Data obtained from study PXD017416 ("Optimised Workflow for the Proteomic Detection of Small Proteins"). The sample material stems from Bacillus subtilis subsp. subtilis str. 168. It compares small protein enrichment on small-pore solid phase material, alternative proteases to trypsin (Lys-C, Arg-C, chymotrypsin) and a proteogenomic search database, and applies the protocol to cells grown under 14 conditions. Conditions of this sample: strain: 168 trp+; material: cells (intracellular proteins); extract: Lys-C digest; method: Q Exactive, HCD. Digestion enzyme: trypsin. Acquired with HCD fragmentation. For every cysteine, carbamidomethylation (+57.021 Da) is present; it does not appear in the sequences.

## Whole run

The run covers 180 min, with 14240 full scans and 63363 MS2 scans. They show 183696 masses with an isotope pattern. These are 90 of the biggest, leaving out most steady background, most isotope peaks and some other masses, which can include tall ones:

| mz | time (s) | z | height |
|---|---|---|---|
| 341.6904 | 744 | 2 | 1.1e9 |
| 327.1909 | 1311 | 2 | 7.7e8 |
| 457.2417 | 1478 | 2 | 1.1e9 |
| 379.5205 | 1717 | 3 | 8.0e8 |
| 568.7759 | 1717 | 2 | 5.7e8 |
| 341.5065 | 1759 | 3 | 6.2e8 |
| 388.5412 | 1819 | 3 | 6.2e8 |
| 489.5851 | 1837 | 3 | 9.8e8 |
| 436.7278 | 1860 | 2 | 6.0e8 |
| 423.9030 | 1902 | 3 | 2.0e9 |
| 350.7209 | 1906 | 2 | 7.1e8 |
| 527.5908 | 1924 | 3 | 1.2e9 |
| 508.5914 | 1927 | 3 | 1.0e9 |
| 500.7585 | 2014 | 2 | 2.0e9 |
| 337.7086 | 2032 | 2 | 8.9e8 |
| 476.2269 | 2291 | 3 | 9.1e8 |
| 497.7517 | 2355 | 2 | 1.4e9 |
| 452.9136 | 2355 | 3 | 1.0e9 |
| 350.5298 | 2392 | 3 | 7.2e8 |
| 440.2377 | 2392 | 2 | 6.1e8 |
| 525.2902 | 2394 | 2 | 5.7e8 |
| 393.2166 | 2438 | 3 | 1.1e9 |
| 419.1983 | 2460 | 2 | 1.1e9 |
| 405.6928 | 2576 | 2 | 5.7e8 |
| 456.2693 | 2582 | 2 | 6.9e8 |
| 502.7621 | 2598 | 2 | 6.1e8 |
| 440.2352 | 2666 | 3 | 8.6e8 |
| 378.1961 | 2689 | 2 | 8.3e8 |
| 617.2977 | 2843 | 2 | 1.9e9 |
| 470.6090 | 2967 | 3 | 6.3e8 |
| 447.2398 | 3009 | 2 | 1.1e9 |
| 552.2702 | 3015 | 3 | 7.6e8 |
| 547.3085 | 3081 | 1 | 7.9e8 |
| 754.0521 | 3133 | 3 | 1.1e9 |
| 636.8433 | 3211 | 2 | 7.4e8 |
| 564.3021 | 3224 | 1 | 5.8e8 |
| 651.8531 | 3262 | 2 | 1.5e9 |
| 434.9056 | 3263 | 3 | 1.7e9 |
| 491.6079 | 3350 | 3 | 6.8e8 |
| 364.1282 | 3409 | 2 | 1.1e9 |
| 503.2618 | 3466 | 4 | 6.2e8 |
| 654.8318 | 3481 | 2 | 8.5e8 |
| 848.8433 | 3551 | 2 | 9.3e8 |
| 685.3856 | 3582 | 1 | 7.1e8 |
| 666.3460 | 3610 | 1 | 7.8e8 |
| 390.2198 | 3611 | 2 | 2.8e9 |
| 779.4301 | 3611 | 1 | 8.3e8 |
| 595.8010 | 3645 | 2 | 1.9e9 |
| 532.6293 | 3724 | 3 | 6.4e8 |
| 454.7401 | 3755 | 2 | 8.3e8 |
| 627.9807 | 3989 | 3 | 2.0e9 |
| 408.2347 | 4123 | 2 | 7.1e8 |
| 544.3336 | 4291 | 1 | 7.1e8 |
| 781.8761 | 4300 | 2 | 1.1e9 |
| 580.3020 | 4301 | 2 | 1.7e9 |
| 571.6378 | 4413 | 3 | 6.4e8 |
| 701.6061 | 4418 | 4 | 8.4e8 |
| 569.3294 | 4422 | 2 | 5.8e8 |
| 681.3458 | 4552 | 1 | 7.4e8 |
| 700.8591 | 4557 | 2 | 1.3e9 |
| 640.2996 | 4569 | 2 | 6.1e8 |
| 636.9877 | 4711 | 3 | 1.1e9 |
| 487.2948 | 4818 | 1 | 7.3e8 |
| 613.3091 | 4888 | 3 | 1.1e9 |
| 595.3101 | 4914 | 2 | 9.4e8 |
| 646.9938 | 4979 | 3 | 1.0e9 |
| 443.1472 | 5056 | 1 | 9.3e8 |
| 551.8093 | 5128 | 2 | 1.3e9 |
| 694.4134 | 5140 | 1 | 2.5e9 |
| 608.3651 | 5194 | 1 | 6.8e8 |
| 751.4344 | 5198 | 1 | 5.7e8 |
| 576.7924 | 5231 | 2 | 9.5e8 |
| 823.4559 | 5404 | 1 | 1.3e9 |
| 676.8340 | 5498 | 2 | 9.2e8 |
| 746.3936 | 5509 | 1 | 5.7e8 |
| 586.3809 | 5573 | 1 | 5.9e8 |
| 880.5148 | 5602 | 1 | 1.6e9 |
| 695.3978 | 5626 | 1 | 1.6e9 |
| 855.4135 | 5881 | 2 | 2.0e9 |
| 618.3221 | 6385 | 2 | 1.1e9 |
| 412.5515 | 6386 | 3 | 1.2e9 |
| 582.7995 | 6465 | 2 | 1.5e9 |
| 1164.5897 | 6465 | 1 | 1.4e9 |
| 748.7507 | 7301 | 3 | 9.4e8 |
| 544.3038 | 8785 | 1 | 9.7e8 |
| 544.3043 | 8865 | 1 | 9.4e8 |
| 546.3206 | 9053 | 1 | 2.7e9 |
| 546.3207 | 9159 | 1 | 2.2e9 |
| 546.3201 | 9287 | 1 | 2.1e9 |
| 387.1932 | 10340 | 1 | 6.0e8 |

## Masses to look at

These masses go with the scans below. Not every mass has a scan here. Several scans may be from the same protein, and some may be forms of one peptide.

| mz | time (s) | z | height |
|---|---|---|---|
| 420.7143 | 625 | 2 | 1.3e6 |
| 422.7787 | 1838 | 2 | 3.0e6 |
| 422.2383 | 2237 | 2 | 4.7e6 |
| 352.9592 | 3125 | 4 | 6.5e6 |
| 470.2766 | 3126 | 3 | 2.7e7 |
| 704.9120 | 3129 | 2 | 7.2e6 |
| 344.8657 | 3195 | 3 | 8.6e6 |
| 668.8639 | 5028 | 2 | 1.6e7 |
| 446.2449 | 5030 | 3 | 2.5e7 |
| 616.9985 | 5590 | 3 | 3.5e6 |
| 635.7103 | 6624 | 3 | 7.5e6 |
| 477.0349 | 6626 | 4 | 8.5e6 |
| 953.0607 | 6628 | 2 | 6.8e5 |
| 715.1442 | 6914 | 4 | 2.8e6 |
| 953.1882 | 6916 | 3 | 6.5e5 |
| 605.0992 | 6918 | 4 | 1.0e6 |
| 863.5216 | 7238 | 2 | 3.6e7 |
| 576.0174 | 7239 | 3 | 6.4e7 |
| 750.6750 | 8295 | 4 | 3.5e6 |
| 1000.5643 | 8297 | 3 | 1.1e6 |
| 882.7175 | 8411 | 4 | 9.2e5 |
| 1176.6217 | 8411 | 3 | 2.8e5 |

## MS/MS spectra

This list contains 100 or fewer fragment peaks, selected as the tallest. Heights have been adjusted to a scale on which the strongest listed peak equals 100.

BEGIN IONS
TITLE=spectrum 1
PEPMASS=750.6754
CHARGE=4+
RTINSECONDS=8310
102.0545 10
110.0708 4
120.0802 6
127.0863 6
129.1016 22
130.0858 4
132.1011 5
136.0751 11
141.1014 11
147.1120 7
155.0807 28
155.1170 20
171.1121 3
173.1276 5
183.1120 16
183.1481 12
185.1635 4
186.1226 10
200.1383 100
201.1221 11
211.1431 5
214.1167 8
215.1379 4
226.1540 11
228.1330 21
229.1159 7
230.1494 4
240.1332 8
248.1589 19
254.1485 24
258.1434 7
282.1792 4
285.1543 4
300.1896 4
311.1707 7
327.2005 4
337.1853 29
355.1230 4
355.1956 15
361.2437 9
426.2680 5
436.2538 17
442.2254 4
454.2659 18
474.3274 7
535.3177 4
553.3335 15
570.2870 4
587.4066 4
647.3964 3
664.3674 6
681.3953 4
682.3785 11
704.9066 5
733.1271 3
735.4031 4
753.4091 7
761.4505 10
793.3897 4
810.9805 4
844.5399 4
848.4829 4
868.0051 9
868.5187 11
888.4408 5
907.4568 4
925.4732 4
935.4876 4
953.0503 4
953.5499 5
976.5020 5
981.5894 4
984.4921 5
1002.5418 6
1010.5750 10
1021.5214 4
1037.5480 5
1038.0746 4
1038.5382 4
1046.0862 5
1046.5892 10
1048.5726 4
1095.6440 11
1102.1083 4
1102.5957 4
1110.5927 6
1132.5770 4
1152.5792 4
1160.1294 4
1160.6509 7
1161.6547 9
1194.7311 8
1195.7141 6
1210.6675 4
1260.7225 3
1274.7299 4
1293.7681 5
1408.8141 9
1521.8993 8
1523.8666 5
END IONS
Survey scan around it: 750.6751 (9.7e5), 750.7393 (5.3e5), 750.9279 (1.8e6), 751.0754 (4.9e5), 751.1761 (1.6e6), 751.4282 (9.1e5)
Peak identities:
- 147.1120: y1
- 248.1589: y2
- 361.2437: y3
- 474.3274: y4
- 587.4066: y5
- 844.5399: y7
- 981.5894: y8
- 1095.6440: y9
- 1194.7311: y10
- 1293.7681: y11
- 647.3964: y11++
- 1408.8141: y12
- 704.9066: y12++
- 1521.8993: y13
- 761.4505: y13++
- 810.9805: y14++
- 868.0051: y15++
- 953.0503: y17++
- 1010.5750: y18++
- 1046.0862: y19++
- 1110.5927: y20++
- 1160.1294: y21++
- 228.1330: b2
- 681.3953: b7
- 1152.5792: b12
- 129.1016: y1-H2O
- 130.0858: y1-NH3
- 230.1494: y2-H2O
- 1102.1083: y20-NH3++
- 664.3674: b7-NH3
- 200.1383: a2
- 240.1332: int. GVT-H2O
- 254.1485: int. PGV
- 258.1434: int. GVT
- 282.1792: int. VTV-H2O
- 285.1543: int. GIN
- 300.1896: int. VTV
- 327.2005: int. INV
- 355.1956: int. PGVT
- 442.2254: int. NVLD
- 454.2659: int. PGVTV
- 553.3335: int. PGVTVV
- 102.0545: imm. E
- 110.0708: imm. H
- 953.5499: y17++ 13C
- 1046.5892: y19++ 13C
Candidates:
* NIPGVTVVEAN(+0.98)GINVLDVVNHEKLLITK: 90%
From: Large ribosomal subunit protein uL4 (rplD, P42921)

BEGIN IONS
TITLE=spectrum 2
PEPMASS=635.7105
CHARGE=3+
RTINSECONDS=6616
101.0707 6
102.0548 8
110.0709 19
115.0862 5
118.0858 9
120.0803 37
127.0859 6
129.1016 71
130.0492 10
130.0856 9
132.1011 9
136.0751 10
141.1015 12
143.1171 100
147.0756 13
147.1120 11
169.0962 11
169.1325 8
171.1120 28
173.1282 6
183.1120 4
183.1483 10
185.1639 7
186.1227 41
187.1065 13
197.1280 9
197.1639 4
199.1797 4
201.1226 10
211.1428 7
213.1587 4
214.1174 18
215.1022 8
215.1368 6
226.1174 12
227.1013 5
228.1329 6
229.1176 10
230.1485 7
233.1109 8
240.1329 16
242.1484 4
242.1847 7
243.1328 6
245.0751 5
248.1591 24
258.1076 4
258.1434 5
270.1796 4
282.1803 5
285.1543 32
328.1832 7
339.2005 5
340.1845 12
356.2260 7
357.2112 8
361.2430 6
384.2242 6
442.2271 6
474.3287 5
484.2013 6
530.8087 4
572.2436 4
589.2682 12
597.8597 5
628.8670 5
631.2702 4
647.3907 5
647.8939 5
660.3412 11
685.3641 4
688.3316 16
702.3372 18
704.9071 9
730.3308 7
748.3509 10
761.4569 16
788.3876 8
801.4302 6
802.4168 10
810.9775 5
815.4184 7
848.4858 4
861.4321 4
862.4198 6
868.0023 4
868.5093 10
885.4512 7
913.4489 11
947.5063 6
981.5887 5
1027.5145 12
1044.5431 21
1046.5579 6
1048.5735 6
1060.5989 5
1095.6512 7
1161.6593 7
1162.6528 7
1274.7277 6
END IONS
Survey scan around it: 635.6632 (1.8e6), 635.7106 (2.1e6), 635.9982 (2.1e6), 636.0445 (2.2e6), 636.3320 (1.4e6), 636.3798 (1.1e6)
Compared with scan 1, this peptide measures about 1094.56 Da lighter. The peaks in common include scan 1's y4, y8, y9, y11++, y12++, y13++, y14++ and y15++.
Peak identities:
- 147.1120: y1
- 248.1591: y2
- 361.2430: y3
- 474.3287: y4
- 981.5887: y8
- 1095.6512: y9
- 597.8597: y10++
- 647.3907: y11++
- 704.9071: y12++
- 761.4569: y13++
- 810.9775: y14++
- 868.0023: y15++
- 171.1120: b2
- 285.1543: b3
- 384.2242: b4
- 129.1016: y1-H2O
- 130.0856: y1-NH3
- 230.1485: y2-H2O
- 1044.5431: b10-NH3
- 143.1171: a2
- 356.2260: a4
- 328.1832: int. VLD
- 442.2271: int. NVLD
- 102.0548: imm. E
- 110.0709: imm. H
- 647.8939: y11++ 13C
Candidates:
* GINVLDVVNHEKLLITK: 99%
From: Large ribosomal subunit protein uL4 (rplD, P42921)

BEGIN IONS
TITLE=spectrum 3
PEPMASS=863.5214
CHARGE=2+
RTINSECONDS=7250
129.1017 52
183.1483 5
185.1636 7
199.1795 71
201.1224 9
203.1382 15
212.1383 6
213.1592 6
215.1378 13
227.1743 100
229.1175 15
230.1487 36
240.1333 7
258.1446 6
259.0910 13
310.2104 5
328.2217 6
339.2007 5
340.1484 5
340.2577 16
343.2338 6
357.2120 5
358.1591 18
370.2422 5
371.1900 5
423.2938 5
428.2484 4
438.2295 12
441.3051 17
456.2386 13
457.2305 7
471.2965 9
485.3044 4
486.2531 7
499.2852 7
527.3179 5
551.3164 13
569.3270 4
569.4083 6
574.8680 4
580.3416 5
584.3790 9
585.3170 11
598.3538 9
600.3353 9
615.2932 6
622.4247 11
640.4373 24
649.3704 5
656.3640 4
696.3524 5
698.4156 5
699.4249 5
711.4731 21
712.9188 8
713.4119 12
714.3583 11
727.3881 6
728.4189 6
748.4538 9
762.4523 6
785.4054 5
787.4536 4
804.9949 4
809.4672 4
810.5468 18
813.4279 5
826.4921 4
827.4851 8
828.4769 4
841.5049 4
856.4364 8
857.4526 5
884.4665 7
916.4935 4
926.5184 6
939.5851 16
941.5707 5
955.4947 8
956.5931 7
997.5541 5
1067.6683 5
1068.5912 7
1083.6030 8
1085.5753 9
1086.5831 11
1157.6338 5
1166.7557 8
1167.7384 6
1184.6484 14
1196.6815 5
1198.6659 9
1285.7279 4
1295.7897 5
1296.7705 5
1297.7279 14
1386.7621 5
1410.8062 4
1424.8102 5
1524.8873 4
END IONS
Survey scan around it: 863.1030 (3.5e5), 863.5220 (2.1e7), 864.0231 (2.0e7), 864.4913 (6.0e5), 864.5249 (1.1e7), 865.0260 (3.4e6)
Peak identities:
- 203.1382: y2
- 787.4536: y7
- 916.4935: y8
- 1157.6338: y11
- 1285.7279: y12
- 1386.7621: y13
- 227.1743: b2
- 340.2577: b3
- 441.3051: b4
- 640.4373: b6
- 711.4731: b7
- 810.5468: b8
- 939.5851: b9
- 1067.6683: b10
- 1166.7557: b11
- 1295.7897: b12
- 712.9188: b13++
- 762.4523: b14++
- 997.5541: y9-H2O
- 499.2852: y9-H2O++
- 1068.5912: y10-H2O
- 423.2938: b4-H2O
- 622.4247: b6-H2O
- 574.8680: b11-H2O++
- 199.1795: a2
- 185.1636: int. VL-CO
- 201.1224: int. VE-CO
- 212.1383: int. TK-H2O
- 213.1592: int. VL
- 215.1378: int. IT
- 229.1175: int. VE
- 230.1487: int. TK
- 240.1333: int. EK-H2O
- 258.1446: int. EK
- 259.0910: int. EE
- 310.2104: int. LIT-H2O
- 328.2217: int. LIT
- 339.2007: int. VEK-H2O
- 340.1484: int. VEE-H2O
- 343.2338: int. ITK
- 357.2120: int. VEK
- 358.1591: int. VEE
- 370.2422: int. KAAV
- 371.1900: int. AAVE
- 428.2484: int. AVEK
- 457.2305: int. VEEV
- 486.2531: int. EKVE
Candidates:
* LLITKAAVEKVEEVLA: 99%
From: Large ribosomal subunit protein uL4 (rplD, P42921)

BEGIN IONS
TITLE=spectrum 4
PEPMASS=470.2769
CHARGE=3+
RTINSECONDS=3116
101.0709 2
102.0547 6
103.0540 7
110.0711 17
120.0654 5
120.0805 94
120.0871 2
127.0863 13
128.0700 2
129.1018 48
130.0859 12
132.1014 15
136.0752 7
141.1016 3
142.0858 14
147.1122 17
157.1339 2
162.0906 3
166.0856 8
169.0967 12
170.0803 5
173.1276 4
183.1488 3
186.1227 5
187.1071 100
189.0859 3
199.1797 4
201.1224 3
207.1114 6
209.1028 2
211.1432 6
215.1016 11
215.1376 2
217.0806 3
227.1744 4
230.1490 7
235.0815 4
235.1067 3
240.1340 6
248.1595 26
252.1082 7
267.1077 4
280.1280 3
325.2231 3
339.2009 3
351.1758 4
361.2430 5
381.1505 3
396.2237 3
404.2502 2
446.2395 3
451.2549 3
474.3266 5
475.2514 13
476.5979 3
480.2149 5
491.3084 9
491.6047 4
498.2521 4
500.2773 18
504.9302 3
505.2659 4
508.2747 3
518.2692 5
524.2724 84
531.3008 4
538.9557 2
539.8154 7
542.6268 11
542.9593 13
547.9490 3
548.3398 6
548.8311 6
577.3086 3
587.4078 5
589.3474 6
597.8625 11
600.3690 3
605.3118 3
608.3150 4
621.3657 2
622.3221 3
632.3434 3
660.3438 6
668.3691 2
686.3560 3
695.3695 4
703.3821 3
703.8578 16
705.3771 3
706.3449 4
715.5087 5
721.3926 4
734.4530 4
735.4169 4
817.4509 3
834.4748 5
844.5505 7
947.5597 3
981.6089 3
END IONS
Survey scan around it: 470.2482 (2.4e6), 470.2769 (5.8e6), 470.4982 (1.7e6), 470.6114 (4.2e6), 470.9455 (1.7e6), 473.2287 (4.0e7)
Relative to scan 2, the neutral mass is about 496.30 Da lighter. Shared peaks include scan 2's y1, y2, y3, y4, y8 and y10++.
Peak identities:
- 147.1122: y1
- 248.1595: y2
- 361.2430: y3
- 474.3266: y4
- 587.4078: y5
- 715.5087: y6
- 844.5505: y7
- 981.6089: y8
- 491.3084: y8++
- 597.8625: y10++
- 215.1016: b2
- 129.1018: y1-H2O
- 130.0859: y1-NH3
- 230.1490: y2-H2O
- 539.8154: y9-NH3++
- 589.3474: y10-NH3++
- 187.1071: a2
- 351.1758: int. VNH
- 381.1505: int. NHE
- 480.2149: int. VNHE
- 102.0547: imm. E
- 110.0711: imm. H
Candidates:
* DVVNHEKLLITK: 99%
From: Large ribosomal subunit protein uL4 (rplD, P42921)

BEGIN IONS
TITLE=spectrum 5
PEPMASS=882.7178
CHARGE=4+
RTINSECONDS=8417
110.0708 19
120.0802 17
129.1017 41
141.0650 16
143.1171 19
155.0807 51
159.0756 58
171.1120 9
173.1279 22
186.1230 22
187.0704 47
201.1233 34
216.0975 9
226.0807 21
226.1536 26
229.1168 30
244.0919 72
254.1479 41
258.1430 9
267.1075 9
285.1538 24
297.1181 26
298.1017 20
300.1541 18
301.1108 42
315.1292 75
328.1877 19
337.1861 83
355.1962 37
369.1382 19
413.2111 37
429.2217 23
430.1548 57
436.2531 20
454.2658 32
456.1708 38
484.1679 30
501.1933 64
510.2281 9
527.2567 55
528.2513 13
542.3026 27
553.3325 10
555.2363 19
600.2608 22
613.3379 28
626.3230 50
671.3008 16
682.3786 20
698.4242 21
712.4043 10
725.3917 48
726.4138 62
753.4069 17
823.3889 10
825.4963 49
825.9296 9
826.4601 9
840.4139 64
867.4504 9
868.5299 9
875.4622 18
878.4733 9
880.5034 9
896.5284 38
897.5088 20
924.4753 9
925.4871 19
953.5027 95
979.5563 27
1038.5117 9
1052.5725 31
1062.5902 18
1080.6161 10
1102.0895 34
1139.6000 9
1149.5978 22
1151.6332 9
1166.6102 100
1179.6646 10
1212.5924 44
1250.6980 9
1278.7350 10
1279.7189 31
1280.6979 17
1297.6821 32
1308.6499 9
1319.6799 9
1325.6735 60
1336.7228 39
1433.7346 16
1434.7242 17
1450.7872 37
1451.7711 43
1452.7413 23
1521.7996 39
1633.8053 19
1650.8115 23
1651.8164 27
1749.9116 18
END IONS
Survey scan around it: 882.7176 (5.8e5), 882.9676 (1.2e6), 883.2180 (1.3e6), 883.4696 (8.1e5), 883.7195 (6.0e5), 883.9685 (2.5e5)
Peak identities:
- 413.2111: y3
- 527.2567: y4
- 626.3230: y5
- 725.3917: y6
- 840.4139: y7
- 953.5027: y8
- 1052.5725: y9
- 1166.6102: y10
- 1279.7189: y11
- 1336.7228: y12
- 1450.7872: y13
- 1521.7996: y14
- 825.9296: y15++
- 1749.9116: y16
- 875.4622: y16++
- 1102.0895: y21++
- 187.0704: b2
- 301.1108: b3
- 430.1548: b4
- 501.1933: b5
- 600.2608: b6
- 671.3008: b7
- 1212.5924: b12
- 1325.6735: b13
- 1451.7711: b29++
- 129.1017: y1-H2O
- 258.1430: y2-H2O
- 510.2281: y4-NH3
- 823.3889: y7-NH3
- 1149.5978: y10-NH3
- 1319.6799: y12-NH3
- 1433.7346: y13-NH3
- 1633.8053: y15-NH3
- 484.1679: b5-NH3
- 1308.6499: b13-NH3
- 159.0756: a2
- 1297.6821: a13
- 878.4733: precursor-NH3++++
- 143.1171: int. AV-CO
- 155.0807: int. PG
- 171.1120: int. AV
- 173.1279: int. LS-CO
- 201.1233: int. LS
- 216.0975: int. NE-CO
- 226.0807: int. NE-H2O
- 229.1168: int. VE
- 244.0919: int. NE
- 254.1479: int. PGV
- 267.1075: int. HE
- 285.1538: int. NGI
- 297.1181: int. ANE-H2O
- 300.1541: int. EAV
- 315.1292: int. ANE
- 328.1877: int. VVE
- 355.1962: int. PGVT
- 429.2217: int. SARN
- 454.2658: int. PGVTV
- 553.3325: int. PGVTVV
- 110.0708: imm. H
Candidates:
* DANEAVALSARNIPGVTVVEANGINVLDVVNHEK: 99%
From: Large ribosomal subunit protein uL4 (rplD, P42921)

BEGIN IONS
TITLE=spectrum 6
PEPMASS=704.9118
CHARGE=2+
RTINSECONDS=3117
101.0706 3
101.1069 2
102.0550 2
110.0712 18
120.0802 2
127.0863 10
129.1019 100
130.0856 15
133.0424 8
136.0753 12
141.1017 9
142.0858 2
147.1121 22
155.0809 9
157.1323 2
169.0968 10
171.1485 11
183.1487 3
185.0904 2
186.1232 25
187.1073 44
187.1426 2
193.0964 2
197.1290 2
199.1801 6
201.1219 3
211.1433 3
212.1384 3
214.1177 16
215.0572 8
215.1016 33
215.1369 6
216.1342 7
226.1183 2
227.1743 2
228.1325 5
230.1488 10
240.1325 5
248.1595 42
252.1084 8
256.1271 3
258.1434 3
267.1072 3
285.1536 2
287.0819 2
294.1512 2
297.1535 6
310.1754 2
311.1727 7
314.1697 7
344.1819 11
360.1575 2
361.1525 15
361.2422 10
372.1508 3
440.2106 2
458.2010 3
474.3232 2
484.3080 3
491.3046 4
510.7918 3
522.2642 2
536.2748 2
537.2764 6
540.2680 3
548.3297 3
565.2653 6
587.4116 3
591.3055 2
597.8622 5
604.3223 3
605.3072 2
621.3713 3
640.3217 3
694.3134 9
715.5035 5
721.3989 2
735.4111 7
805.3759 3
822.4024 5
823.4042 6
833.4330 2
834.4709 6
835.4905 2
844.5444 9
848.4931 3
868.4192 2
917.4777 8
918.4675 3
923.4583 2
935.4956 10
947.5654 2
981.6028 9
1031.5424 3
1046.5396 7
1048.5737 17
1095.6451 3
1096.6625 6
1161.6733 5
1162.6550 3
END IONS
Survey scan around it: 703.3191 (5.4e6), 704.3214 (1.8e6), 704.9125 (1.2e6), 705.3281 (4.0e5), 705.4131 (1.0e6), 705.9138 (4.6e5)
The same neutral mass as scan 4, at another charge and at about the same time. The peaks in common include that scan's y3, y4, y5, y6, y7, y8, y8++ and y10++.
Peak identities:
- 147.1121: y1
- 248.1595: y2
- 361.2422: y3
- 474.3232: y4
- 587.4116: y5
- 715.5035: y6
- 844.5444: y7
- 981.6028: y8
- 491.3046: y8++
- 1095.6451: y9
- 548.3297: y9++
- 597.8622: y10++
- 215.1016: b2
- 314.1697: b3
- 565.2653: b5
- 694.3134: b6
- 822.4024: b7
- 935.4956: b8
- 1048.5737: b9
- 129.1019: y1-H2O
- 130.0856: y1-NH3
- 230.1488: y2-H2O
- 805.3759: b7-NH3
- 917.4777: b8-H2O
- 918.4675: b8-NH3
- 1031.5424: b9-NH3
- 187.1073: a2
- 537.2764: a5
- 186.1232: int. VN-CO
- 187.1426: int. IT-CO
- 197.1290: int. IT-H2O
- 199.1801: int. LL-CO
- 214.1177: int. VN
- 215.1369: int. IT
- 227.1743: int. LL
- 240.1325: int. EK-H2O
- 252.1084: int. NH
- 258.1434: int. EK
- 267.1072: int. HE
- 484.3080: int. EKLL
- 101.1069: imm. K
- 102.0550: imm. E
- 110.0712: imm. H
Candidates:
* DVVNHEKLLITK: 99%
From: Large ribosomal subunit protein uL4 (rplD, P42921)

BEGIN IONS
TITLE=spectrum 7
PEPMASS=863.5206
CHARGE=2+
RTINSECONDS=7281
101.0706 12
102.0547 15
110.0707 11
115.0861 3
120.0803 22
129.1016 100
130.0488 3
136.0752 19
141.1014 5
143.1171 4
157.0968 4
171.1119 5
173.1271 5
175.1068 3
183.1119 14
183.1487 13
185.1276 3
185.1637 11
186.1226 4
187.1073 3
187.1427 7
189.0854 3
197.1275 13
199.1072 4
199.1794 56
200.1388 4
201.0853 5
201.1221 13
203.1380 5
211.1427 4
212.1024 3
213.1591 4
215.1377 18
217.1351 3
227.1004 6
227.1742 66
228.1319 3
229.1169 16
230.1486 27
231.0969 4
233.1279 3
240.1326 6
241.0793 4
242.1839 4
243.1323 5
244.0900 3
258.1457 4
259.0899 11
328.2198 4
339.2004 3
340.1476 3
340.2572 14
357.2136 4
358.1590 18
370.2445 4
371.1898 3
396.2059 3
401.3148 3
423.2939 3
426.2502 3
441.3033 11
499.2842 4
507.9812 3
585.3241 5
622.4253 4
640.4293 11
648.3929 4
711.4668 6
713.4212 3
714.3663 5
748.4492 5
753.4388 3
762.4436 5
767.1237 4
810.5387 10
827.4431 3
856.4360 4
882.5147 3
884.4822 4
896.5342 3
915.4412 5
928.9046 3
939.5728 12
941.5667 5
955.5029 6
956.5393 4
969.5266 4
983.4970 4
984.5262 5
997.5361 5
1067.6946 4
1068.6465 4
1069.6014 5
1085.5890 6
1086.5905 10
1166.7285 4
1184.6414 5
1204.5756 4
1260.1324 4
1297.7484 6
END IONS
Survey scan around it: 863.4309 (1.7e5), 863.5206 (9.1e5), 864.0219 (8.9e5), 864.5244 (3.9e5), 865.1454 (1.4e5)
Same precursor as scan 3. The peaks in common include that scan's b3, b4, b6, b7, b8, b9, b14++ and y2.
Peak identities:
- 203.1380: y2
- 1086.5905: y10
- 227.1742: b2
- 340.2572: b3
- 441.3033: b4
- 640.4293: b6
- 711.4668: b7
- 810.5387: b8
- 939.5728: b9
- 1067.6946: b10
- 1166.7285: b11
- 648.3929: b12++
- 762.4436: b14++
- 185.1276: y2-H2O
- 997.5361: y9-H2O
- 499.2842: y9-H2O++
- 423.2939: b4-H2O
- 622.4253: b6-H2O
- 753.4388: b14-H2O++
- 199.1794: a2
- 328.2198: int. LIT
- 340.1476: int. VEE-H2O
- 358.1590: int. VEE
- 371.1898: int. AAVE
- 102.0547: imm. E
Candidates:
* LLITKAAVEKVEEVLA: 99%
From: Large ribosomal subunit protein uL4 (rplD, P42921)

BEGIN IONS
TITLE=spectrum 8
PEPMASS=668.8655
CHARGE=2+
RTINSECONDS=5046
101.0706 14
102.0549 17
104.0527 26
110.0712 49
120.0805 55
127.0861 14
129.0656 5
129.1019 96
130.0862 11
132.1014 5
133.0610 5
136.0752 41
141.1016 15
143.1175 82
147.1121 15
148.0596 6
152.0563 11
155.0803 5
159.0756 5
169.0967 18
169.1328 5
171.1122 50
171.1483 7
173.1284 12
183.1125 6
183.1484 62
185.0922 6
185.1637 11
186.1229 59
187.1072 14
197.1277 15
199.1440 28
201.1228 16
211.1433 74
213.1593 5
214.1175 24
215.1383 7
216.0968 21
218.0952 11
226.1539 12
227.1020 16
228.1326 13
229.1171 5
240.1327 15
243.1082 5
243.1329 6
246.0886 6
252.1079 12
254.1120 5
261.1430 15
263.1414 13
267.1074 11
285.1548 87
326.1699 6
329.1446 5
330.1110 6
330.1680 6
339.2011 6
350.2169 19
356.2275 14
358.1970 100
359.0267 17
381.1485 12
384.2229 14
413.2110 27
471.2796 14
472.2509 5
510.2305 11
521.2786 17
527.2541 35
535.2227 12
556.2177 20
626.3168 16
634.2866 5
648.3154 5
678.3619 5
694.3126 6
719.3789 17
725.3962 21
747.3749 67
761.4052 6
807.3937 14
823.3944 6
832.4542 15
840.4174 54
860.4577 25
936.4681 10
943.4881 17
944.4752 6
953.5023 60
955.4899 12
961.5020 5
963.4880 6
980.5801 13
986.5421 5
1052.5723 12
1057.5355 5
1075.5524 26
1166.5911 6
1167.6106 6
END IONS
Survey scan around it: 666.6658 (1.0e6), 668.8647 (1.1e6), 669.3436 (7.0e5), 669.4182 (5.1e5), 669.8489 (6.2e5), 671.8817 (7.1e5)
Against scan 2, the neutral mass is about 568.39 Da lighter. Recurring here: scan 2's b2, b3, b4 and y1. Shifted by that mass: scan 2's y9 to 527.2541 (y4 here).
Peak identities:
- 147.1121: y1
- 413.2110: y3
- 527.2541: y4
- 626.3168: y5
- 725.3962: y6
- 840.4174: y7
- 953.5023: y8
- 1052.5723: y9
- 171.1122: b2
- 285.1548: b3
- 384.2229: b4
- 129.1019: y1-H2O
- 130.0862: y1-NH3
- 510.2305: y4-NH3
- 823.3944: y7-NH3
- 936.4681: y8-NH3
- 143.1175: a2
- 356.2275: a4
- 381.1485: int. NHE
- 102.0549: imm. E
- 110.0712: imm. H
Candidates:
* GINVLDVVNHEK: 99%
From: Large ribosomal subunit protein uL4 (rplD, P42921)

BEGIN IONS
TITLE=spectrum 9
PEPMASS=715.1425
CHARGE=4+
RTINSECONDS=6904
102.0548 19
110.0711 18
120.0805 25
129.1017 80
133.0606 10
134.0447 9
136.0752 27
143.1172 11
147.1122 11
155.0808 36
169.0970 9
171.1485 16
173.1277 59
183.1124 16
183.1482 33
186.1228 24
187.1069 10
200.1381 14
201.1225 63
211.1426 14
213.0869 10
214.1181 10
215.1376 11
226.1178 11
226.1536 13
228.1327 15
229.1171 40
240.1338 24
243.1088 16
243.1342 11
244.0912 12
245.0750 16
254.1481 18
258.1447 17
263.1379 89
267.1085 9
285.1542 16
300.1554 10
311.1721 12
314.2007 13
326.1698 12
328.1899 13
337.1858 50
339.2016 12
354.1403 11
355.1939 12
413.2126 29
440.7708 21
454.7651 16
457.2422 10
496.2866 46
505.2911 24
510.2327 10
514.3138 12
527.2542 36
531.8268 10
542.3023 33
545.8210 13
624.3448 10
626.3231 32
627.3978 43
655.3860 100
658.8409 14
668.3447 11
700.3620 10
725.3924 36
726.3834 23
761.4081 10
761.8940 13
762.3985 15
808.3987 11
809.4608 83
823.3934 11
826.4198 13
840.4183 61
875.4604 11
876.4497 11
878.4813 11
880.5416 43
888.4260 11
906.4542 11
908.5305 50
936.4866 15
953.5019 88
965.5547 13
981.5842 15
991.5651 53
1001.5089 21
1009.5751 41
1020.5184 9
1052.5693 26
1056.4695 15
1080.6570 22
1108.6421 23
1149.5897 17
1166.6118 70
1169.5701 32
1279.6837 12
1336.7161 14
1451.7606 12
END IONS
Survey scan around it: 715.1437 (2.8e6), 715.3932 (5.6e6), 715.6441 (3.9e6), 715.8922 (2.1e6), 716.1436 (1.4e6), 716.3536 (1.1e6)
Compared with scan 5, the neutral mass is about 670.30 Da lighter. Recurring here: scan 5's y5, y6, y7, y8, y9, y10, y12 and y16++. Moved by the same mass: scan 5's b12 to 542.3023 (b5 here), b13 to 655.3860 (b6 here).
Peak identities:
- 147.1122: y1
- 413.2126: y3
- 527.2542: y4
- 626.3231: y5
- 725.3924: y6
- 840.4183: y7
- 953.5019: y8
- 1052.5693: y9
- 1166.6118: y10
- 1279.6837: y11
- 1336.7161: y12
- 875.4604: y16++
- 201.1225: b2
- 542.3023: b5
- 655.3860: b6
- 809.4608: b8
- 908.5305: b9
- 454.7651: b9++
- 1009.5751: b10
- 505.2911: b10++
- 1108.6421: b11
- 129.1017: y1-H2O
- 258.1447: y2-H2O
- 510.2327: y4-NH3
- 823.3934: y7-NH3
- 1149.5897: y10-NH3
- 183.1124: b2-H2O
- 254.1481: b3-H2O
- 991.5651: b10-H2O
- 496.2866: b10-H2O++
- 545.8210: b11-H2O++
- 173.1277: a2
- 981.5842: a10
- 155.0808: int. PG
- 183.1482: int. IP-CO
- 186.1228: int. NV-CO
- 200.1381: int. NI-CO
- 211.1426: int. IP
- 214.1181: int. NV
- 228.1327: int. NI
- 229.1171: int. VE
- 243.1088: int. ANG
- 267.1085: int. HE
- 285.1542: int. NGI
- 300.1554: int. VEA
- 355.1939: int. PGVT
- 102.0548: imm. E
- 110.0711: imm. H
Candidates:
* LSARNIPGVTVVEANGINVLDVVNHEK: 99%
From: Large ribosomal subunit protein uL4 (rplD, P42921)

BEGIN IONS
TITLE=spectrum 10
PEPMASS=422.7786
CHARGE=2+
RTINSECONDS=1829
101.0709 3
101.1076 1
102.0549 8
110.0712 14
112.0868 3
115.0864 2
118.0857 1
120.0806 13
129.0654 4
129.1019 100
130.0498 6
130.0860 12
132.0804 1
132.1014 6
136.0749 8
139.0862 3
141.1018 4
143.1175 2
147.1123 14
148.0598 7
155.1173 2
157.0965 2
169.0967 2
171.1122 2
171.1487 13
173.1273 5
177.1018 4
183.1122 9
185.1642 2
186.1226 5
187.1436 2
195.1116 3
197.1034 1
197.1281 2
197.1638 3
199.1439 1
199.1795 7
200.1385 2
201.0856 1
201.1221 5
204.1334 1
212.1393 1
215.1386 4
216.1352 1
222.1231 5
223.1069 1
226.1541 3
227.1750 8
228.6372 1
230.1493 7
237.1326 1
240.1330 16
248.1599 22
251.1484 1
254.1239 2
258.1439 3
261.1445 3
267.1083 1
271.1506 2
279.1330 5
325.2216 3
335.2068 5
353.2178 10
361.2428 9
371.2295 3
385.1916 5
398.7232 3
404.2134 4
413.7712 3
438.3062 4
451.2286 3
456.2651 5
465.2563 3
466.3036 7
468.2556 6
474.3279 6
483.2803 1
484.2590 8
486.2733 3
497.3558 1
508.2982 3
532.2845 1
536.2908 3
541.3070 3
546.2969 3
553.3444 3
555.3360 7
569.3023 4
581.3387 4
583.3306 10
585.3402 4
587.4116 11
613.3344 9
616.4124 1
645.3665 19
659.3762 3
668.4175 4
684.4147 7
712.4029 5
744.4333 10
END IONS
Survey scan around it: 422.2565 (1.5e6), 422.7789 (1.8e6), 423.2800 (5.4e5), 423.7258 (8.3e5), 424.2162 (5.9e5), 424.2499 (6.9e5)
Relative to scan 4, this peptide measures about 564.27 Da lighter. Recurring here: scan 4's y1, y2, y3, y4 and y5.
Peak identities:
- 147.1123: y1
- 248.1599: y2
- 361.2428: y3
- 474.3279: y4
- 587.4116: y5
- 258.1439: b2
- 371.2295: b3
- 129.1019: y1-H2O
- 130.0860: y1-NH3
- 240.1330: b2-H2O
- 353.2178: b3-H2O
- 466.3036: b4-H2O
- 102.0549: a1
- 230.1493: a2
- 413.7712: precursor-H2O++
- 101.1076: imm. K
Candidates:
* EKLLITK: 98%
From: Large ribosomal subunit protein uL4 (rplD, P42921)

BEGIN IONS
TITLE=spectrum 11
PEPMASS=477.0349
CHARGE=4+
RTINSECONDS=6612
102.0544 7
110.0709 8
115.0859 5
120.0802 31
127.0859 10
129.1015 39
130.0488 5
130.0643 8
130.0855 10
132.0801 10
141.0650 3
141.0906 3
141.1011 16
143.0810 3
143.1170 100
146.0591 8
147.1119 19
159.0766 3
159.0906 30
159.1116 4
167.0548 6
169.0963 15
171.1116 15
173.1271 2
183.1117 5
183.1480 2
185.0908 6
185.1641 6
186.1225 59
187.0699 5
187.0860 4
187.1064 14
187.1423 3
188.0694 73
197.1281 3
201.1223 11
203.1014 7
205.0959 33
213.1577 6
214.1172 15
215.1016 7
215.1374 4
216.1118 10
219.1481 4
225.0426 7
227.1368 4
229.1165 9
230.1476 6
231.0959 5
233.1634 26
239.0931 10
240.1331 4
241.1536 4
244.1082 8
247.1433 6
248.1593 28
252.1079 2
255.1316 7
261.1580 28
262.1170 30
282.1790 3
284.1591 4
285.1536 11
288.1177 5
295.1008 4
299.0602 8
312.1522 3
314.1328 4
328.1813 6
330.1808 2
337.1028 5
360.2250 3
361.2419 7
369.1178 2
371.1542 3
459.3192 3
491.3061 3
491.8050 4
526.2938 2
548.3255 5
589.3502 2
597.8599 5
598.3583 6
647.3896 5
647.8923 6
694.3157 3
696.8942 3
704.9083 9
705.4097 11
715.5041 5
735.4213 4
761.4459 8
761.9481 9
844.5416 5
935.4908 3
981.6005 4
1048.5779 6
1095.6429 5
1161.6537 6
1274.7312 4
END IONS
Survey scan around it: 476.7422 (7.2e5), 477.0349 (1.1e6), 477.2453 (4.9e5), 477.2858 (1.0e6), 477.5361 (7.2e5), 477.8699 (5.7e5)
The same neutral mass as scan 2, at another charge and at about the same time. Shared peaks include that scan's y2, y3, y8, y9, y10++, y11++, y12++ and y13++.
Peak identities:
- 147.1119: y1
- 248.1593: y2
- 361.2419: y3
- 715.5041: y6
- 844.5416: y7
- 981.6005: y8
- 491.3061: y8++
- 1095.6429: y9
- 548.3255: y9++
- 597.8599: y10++
- 647.3896: y11++
- 704.9083: y12++
- 761.4459: y13++
- 171.1116: b2
- 285.1536: b3
- 129.1015: y1-H2O
- 130.0855: y1-NH3
- 230.1476: y2-H2O
- 589.3502: y10-NH3++
- 143.1170: a2
- 102.0544: imm. E
- 110.0709: imm. H
- 491.8050: y8++ 13C
- 598.3583: y10++ 13C
- 647.8923: y11++ 13C
- 705.4097: y12++ 13C
- 761.9481: y13++ 13C
Candidates:
* GINVLDVVNHEKLLITK: 99%
From: Large ribosomal subunit protein uL4 (rplD, P42921)

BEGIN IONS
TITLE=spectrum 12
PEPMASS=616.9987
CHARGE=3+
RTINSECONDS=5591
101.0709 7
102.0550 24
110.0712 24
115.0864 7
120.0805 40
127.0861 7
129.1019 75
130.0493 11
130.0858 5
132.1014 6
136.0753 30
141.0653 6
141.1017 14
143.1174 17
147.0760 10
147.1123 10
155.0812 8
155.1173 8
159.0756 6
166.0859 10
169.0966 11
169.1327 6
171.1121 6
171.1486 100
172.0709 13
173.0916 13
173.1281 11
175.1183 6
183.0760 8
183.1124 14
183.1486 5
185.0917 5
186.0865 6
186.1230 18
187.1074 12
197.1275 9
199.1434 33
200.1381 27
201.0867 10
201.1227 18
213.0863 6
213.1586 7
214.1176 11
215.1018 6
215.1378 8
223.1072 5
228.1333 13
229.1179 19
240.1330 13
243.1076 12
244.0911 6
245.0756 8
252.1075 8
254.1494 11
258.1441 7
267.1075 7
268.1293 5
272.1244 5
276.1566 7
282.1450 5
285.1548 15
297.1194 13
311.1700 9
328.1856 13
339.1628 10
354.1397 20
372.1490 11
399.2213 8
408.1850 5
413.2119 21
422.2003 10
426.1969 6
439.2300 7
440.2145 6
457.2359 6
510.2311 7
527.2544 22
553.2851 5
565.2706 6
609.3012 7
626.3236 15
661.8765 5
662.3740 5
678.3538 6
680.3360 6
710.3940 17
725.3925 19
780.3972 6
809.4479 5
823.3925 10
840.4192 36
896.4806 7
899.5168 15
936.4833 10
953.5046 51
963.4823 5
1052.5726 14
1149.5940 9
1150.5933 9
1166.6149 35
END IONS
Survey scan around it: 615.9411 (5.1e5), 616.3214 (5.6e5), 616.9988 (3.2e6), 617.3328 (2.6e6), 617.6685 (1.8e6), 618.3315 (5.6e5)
Compared with scan 8, this peptide measures about 512.26 Da heavier. Shared peaks include that scan's y1, y3, y4, y5, y6, y7, y8 and y9. Moved by the same mass: scan 8's b4 to 896.4806 (b9 here).
Peak identities:
- 147.1123: y1
- 276.1566: y2
- 413.2119: y3
- 527.2544: y4
- 626.3236: y5
- 725.3925: y6
- 840.4192: y7
- 953.5046: y8
- 1052.5726: y9
- 1166.6149: y10
- 199.1434: b2
- 328.1856: b3
- 399.2213: b4
- 896.4806: b9
- 129.1019: y1-H2O
- 130.0858: y1-NH3
- 258.1441: y2-H2O
- 510.2311: y4-NH3
- 609.3012: y5-NH3
- 823.3925: y7-NH3
- 936.4833: y8-NH3
- 1149.5940: y10-NH3
- 171.1486: a2
- 243.1076: int. ANG
- 285.1548: int. NGI
- 372.1490: int. EANG
- 102.0550: imm. E
- 110.0712: imm. H
- 1150.5933: y10-NH3 13C
Candidates:
* VVEANGINVLDVVNHEK: 99%
From: Large ribosomal subunit protein uL4 (rplD, P42921)

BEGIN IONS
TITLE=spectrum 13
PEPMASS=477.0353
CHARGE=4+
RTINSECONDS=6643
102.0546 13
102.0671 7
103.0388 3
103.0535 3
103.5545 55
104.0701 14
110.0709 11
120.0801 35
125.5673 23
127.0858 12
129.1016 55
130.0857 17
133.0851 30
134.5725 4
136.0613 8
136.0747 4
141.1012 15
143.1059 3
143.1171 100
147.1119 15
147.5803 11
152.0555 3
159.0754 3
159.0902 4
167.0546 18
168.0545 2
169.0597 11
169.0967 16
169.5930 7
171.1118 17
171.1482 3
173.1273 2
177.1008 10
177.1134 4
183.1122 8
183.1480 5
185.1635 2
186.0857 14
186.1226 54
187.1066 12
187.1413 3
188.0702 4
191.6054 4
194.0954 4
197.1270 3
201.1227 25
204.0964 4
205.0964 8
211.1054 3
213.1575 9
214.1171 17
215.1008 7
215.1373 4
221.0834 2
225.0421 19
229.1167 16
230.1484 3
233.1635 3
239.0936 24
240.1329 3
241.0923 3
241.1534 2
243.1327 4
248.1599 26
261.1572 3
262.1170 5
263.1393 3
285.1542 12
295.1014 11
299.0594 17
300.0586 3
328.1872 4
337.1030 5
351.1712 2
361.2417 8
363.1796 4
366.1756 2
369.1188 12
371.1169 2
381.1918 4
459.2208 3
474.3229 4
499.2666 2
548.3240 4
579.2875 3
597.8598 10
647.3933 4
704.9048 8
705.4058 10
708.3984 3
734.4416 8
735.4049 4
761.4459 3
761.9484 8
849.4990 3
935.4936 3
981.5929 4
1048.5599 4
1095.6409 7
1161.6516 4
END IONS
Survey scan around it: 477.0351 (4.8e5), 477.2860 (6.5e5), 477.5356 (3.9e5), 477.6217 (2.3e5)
The same precursor as scan 11. Shared peaks include scan 11's y3, y8, y9, y9++, y10++, y11++, y12++ and y13++.
Peak identities:
- 147.1119: y1
- 248.1599: y2
- 361.2417: y3
- 474.3229: y4
- 981.5929: y8
- 1095.6409: y9
- 548.3240: y9++
- 597.8598: y10++
- 647.3933: y11++
- 704.9048: y12++
- 761.4459: y13++
- 171.1118: b2
- 285.1542: b3
- 129.1016: y1-H2O
- 130.0857: y1-NH3
- 230.1484: y2-H2O
- 143.1171: a2
- 102.0546: imm. E
- 110.0709: imm. H
- 705.4058: y12++ 13C
Candidates:
* GINVLDVVNHEKLLITK: 99%
From: Large ribosomal subunit protein uL4 (rplD, P42921)

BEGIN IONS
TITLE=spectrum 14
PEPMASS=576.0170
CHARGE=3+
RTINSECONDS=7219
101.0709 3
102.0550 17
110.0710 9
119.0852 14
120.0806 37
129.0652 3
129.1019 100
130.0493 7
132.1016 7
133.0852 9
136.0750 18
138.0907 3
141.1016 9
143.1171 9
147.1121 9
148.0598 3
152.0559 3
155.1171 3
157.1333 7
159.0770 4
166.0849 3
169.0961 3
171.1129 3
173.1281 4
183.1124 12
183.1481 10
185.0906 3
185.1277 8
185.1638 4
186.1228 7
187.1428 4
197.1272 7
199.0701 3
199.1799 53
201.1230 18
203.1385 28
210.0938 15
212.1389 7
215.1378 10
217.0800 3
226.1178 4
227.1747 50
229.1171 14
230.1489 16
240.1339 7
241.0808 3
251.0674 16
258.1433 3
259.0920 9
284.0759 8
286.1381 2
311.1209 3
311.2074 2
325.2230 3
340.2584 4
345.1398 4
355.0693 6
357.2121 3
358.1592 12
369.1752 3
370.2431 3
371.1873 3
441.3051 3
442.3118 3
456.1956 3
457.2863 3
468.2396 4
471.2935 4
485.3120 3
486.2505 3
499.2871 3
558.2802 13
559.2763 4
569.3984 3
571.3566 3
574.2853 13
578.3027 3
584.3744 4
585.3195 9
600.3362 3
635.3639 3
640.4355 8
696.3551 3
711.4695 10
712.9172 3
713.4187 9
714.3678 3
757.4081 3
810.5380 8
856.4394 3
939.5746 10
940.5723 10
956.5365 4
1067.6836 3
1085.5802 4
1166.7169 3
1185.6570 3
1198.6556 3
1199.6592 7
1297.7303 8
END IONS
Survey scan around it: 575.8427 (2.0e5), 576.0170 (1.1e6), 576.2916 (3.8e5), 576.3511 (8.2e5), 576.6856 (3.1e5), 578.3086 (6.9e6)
The same neutral mass as scan 3, in a different charge state. The peaks in common include scan 3's b4, b6, b7, b8, b9, b10, b13++ and y2.
Peak identities:
- 203.1385: y2
- 227.1747: b2
- 340.2584: b3
- 441.3051: b4
- 569.3984: b5
- 640.4355: b6
- 711.4695: b7
- 810.5380: b8
- 939.5746: b9
- 1067.6836: b10
- 712.9172: b13++
- 185.1277: y2-H2O
- 499.2871: y9-H2O++
- 199.1799: a2
- 357.2121: int. VEK
- 358.1592: int. VEE
- 370.2431: int. KAAV
- 371.1873: int. AAVE
- 486.2505: int. EKVE
- 102.0550: imm. E
- 940.5723: b9 13C
Candidates:
* LLITKAAVEKVEEVLA: 99%
From: Large ribosomal subunit protein uL4 (rplD, P42921)

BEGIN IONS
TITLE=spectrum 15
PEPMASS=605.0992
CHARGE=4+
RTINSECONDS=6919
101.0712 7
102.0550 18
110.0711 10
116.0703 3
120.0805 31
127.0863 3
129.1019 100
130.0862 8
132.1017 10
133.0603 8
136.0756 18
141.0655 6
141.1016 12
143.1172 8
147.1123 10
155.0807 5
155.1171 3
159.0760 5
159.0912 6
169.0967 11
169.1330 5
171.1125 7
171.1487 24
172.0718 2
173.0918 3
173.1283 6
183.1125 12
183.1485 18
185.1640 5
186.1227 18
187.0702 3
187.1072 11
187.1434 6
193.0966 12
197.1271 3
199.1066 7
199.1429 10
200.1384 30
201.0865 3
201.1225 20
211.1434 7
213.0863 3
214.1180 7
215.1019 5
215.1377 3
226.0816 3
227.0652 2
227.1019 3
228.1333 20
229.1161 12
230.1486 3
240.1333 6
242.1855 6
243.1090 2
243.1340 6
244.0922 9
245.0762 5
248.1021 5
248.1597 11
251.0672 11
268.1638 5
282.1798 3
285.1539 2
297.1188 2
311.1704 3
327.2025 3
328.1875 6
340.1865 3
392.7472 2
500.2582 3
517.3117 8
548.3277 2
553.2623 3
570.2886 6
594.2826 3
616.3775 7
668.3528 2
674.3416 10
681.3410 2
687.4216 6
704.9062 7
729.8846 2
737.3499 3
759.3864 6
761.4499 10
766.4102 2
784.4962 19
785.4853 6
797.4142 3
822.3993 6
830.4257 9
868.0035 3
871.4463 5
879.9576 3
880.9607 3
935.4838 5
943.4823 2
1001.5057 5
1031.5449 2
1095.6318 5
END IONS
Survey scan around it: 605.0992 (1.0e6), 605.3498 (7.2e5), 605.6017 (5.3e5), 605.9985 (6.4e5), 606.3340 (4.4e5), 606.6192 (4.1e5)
Compared with scan 13, the neutral mass is about 512.26 Da heavier. Shared peaks include that scan's y1, y2, y9, y9++, y12++ and y13++. Shifted by that mass: that scan's b3 to 797.4142 (b8 here).
Peak identities:
- 147.1123: y1
- 248.1597: y2
- 1095.6318: y9
- 548.3277: y9++
- 704.9062: y12++
- 761.4499: y13++
- 868.0035: y15++
- 199.1429: b2
- 328.1875: b3
- 570.2886: b6
- 797.4142: b8
- 129.1019: y1-H2O
- 130.0862: y1-NH3
- 230.1486: y2-H2O
- 116.0703: y2-NH3++
- 553.2623: b6-NH3
- 171.1487: a2
- 102.0550: imm. E
- 110.0711: imm. H
Candidates:
* VVEANGINVLDVVNHEKLLITK: 90%
From: Large ribosomal subunit protein uL4 (rplD, P42921)

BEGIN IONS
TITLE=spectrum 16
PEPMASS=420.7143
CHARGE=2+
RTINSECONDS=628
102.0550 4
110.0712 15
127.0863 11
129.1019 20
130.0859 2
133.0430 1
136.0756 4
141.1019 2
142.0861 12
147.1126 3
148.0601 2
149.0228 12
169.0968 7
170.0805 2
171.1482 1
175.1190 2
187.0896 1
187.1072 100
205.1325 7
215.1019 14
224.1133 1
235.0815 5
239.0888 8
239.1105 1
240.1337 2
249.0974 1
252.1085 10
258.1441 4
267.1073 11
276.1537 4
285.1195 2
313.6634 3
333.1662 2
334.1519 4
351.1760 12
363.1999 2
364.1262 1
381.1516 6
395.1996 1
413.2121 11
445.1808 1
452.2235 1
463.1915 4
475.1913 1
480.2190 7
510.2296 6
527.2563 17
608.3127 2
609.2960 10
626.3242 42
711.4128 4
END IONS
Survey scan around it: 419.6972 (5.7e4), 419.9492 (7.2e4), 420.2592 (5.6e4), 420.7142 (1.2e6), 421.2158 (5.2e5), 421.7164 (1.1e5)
Relative to scan 8, the neutral mass is about 496.30 Da lighter. The peaks in common include scan 8's y1, y3, y4 and y5.
Peak identities:
- 147.1126: y1
- 276.1537: y2
- 413.2121: y3
- 527.2563: y4
- 626.3242: y5
- 313.6634: y5++
- 363.1999: y6++
- 215.1019: b2
- 129.1019: y1-H2O
- 130.0859: y1-NH3
- 258.1441: y2-H2O
- 395.1996: y3-H2O
- 510.2296: y4-NH3
- 608.3127: y5-H2O
- 609.2960: y5-NH3
- 187.1072: a2
- 224.1133: int. NH-CO
- 249.0974: int. HE-H2O
- 252.1085: int. NH
- 267.1073: int. HE
- 351.1760: int. VNH
- 381.1516: int. NHE
- 480.2190: int. VNHE
- 102.0550: imm. E
- 110.0712: imm. H
Candidates:
* DVVNHEK: 99%
From: Large ribosomal subunit protein uL4 (rplD, P42921)

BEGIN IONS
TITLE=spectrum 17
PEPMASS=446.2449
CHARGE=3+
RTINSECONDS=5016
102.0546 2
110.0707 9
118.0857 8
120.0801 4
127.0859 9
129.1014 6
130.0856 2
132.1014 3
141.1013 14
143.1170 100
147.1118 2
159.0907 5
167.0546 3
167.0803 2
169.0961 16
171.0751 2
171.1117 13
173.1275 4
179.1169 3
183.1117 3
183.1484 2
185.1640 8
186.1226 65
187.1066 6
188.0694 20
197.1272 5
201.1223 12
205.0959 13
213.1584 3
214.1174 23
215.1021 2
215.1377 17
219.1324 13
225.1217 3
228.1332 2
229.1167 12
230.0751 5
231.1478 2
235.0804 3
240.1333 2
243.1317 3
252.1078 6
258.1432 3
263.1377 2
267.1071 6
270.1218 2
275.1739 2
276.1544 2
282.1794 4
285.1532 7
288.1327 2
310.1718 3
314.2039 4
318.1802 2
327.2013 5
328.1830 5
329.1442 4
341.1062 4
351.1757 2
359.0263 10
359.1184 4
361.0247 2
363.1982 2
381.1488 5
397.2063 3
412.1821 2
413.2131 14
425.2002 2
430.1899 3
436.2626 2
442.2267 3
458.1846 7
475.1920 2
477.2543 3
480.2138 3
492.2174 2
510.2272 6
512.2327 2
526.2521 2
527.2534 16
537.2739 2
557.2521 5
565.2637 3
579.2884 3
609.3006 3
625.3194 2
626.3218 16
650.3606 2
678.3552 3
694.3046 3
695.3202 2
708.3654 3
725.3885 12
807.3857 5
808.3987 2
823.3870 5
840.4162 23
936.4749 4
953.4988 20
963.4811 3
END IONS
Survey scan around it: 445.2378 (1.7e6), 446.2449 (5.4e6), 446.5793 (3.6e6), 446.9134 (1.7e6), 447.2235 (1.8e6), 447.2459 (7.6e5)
Same neutral mass as scan 8, at another charge and at about the same time. The peaks in common include that scan's b3, y1, y3, y4, y5, y6, y7 and y8.
Peak identities:
- 147.1118: y1
- 276.1544: y2
- 413.2131: y3
- 527.2534: y4
- 626.3218: y5
- 725.3885: y6
- 363.1982: y6++
- 840.4162: y7
- 953.4988: y8
- 477.2543: y8++
- 171.1117: b2
- 285.1532: b3
- 129.1014: y1-H2O
- 130.0856: y1-NH3
- 258.1432: y2-H2O
- 510.2272: y4-NH3
- 609.3006: y5-NH3
- 708.3654: y6-NH3
- 823.3870: y7-NH3
- 936.4749: y8-NH3
- 143.1170: a2
- 327.2013: int. INV
- 328.1830: int. VLD
- 351.1757: int. VNH
- 381.1488: int. NHE
- 442.2267: int. NVLD
- 480.2138: int. VNHE
- 102.0546: imm. E
- 110.0707: imm. H
Candidates:
* GINVLDVVNHEK: 99%
From: Large ribosomal subunit protein uL4 (rplD, P42921)

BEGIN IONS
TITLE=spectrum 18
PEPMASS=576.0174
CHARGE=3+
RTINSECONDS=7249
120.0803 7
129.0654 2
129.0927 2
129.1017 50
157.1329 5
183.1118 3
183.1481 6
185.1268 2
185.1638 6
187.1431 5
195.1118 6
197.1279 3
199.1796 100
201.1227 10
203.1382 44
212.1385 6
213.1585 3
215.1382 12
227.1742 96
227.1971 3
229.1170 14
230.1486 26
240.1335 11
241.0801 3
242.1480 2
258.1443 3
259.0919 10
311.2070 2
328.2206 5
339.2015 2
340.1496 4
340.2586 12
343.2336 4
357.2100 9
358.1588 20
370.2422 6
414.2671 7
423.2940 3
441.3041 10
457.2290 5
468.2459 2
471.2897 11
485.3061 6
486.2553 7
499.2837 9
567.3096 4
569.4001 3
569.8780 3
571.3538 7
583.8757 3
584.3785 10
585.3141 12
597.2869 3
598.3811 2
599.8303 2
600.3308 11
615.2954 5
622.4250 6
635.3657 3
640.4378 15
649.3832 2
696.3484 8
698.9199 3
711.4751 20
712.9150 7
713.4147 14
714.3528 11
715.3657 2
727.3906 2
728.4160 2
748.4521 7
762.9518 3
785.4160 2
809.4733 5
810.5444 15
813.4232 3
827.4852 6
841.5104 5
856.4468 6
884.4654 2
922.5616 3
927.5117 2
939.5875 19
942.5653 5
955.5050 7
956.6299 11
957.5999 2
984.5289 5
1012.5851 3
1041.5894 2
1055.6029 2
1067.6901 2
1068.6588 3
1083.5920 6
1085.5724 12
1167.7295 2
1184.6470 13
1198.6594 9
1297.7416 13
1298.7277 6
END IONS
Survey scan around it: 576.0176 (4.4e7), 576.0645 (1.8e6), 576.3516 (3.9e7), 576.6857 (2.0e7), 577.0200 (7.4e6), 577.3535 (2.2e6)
Same precursor as scan 14. The peaks in common include that scan's b5, b6, b7, b8, b9, b10, b13++ and y2.
Peak identities:
- 203.1382: y2
- 227.1742: b2
- 340.2586: b3
- 441.3041: b4
- 569.4001: b5
- 640.4378: b6
- 711.4751: b7
- 810.5444: b8
- 939.5875: b9
- 1067.6901: b10
- 583.8757: b11++
- 712.9150: b13++
- 185.1268: y2-H2O
- 499.2837: y9-H2O++
- 423.2940: b4-H2O
- 622.4250: b6-H2O
- 922.5616: b9-NH3
- 199.1796: a2
- 185.1638: int. VL-CO
- 187.1431: int. IT-CO
- 197.1279: int. IT-H2O
- 201.1227: int. VE-CO
- 212.1385: int. TK-H2O
- 213.1585: int. VL
- 215.1382: int. IT
- 229.1170: int. VE
- 230.1486: int. TK
- 240.1335: int. EK-H2O
- 241.0801: int. EE-H2O
- 242.1480: int. AAV
- 258.1443: int. EK
- 259.0919: int. EE
- 328.2206: int. LIT
- 339.2015: int. VEK-H2O
- 340.1496: int. VEE-H2O
- 343.2336: int. ITK
- 357.2100: int. VEK
- 358.1588: int. VEE
- 370.2422: int. KAAV
- 414.2671: int. ITKA
- 457.2290: int. VEEV
- 486.2553: int. EKVE
Candidates:
* LLITKAAVEKVEEVLA: 99%
From: Large ribosomal subunit protein uL4 (rplD, P42921)

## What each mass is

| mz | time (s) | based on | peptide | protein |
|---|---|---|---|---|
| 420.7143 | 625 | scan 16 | DVVNHEK | rplD |
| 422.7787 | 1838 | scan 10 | EKLLITK | rplD |
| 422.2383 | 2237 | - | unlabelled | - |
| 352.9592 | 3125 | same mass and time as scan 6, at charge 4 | DVVNHEKLLITK | rplD |
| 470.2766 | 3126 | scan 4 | DVVNHEKLLITK | rplD |
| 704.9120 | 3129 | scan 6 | DVVNHEKLLITK | rplD |
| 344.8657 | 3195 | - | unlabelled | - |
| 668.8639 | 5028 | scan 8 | GINVLDVVNHEK | rplD |
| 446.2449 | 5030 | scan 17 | GINVLDVVNHEK | rplD |
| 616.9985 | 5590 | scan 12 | VVEANGINVLDVVNHEK | rplD |
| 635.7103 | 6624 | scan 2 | GINVLDVVNHEKLLITK | rplD |
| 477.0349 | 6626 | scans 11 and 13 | GINVLDVVNHEKLLITK | rplD |
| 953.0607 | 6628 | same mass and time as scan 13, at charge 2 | GINVLDVVNHEKLLITK | rplD |
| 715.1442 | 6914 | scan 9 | LSARNIPGVTVVEANGINVLDVVNHEK | rplD |
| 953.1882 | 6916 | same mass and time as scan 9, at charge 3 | LSARNIPGVTVVEANGINVLDVVNHEK | rplD |
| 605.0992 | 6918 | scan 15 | VVEANGINVLDVVNHEKLLITK | rplD |
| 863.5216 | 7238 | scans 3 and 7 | LLITKAAVEKVEEVLA | rplD |
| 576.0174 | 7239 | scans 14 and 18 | LLITKAAVEKVEEVLA | rplD |
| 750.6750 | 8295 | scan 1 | NIPGVTVVEAN(+0.98)GINVLDVVNHEKLLITK | rplD |
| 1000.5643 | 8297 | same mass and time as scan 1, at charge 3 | NIPGVTVVEAN(+0.98)GINVLDVVNHEKLLITK | rplD |
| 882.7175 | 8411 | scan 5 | DANEAVALSARNIPGVTVVEANGINVLDVVNHEK | rplD |
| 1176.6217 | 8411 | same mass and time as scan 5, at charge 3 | DANEAVALSARNIPGVTVVEANGINVLDVVNHEK | rplD |

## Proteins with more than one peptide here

- Scans 1, 2, 3, 4, 5, 6, 7, 8, 9, 10, 11, 12, 13, 14, 15, 16, 17 and 18: 11 peptides of Large ribosomal subunit protein uL4 (rplD, P42921). These scans cover residues 158-207 of its 207 residues.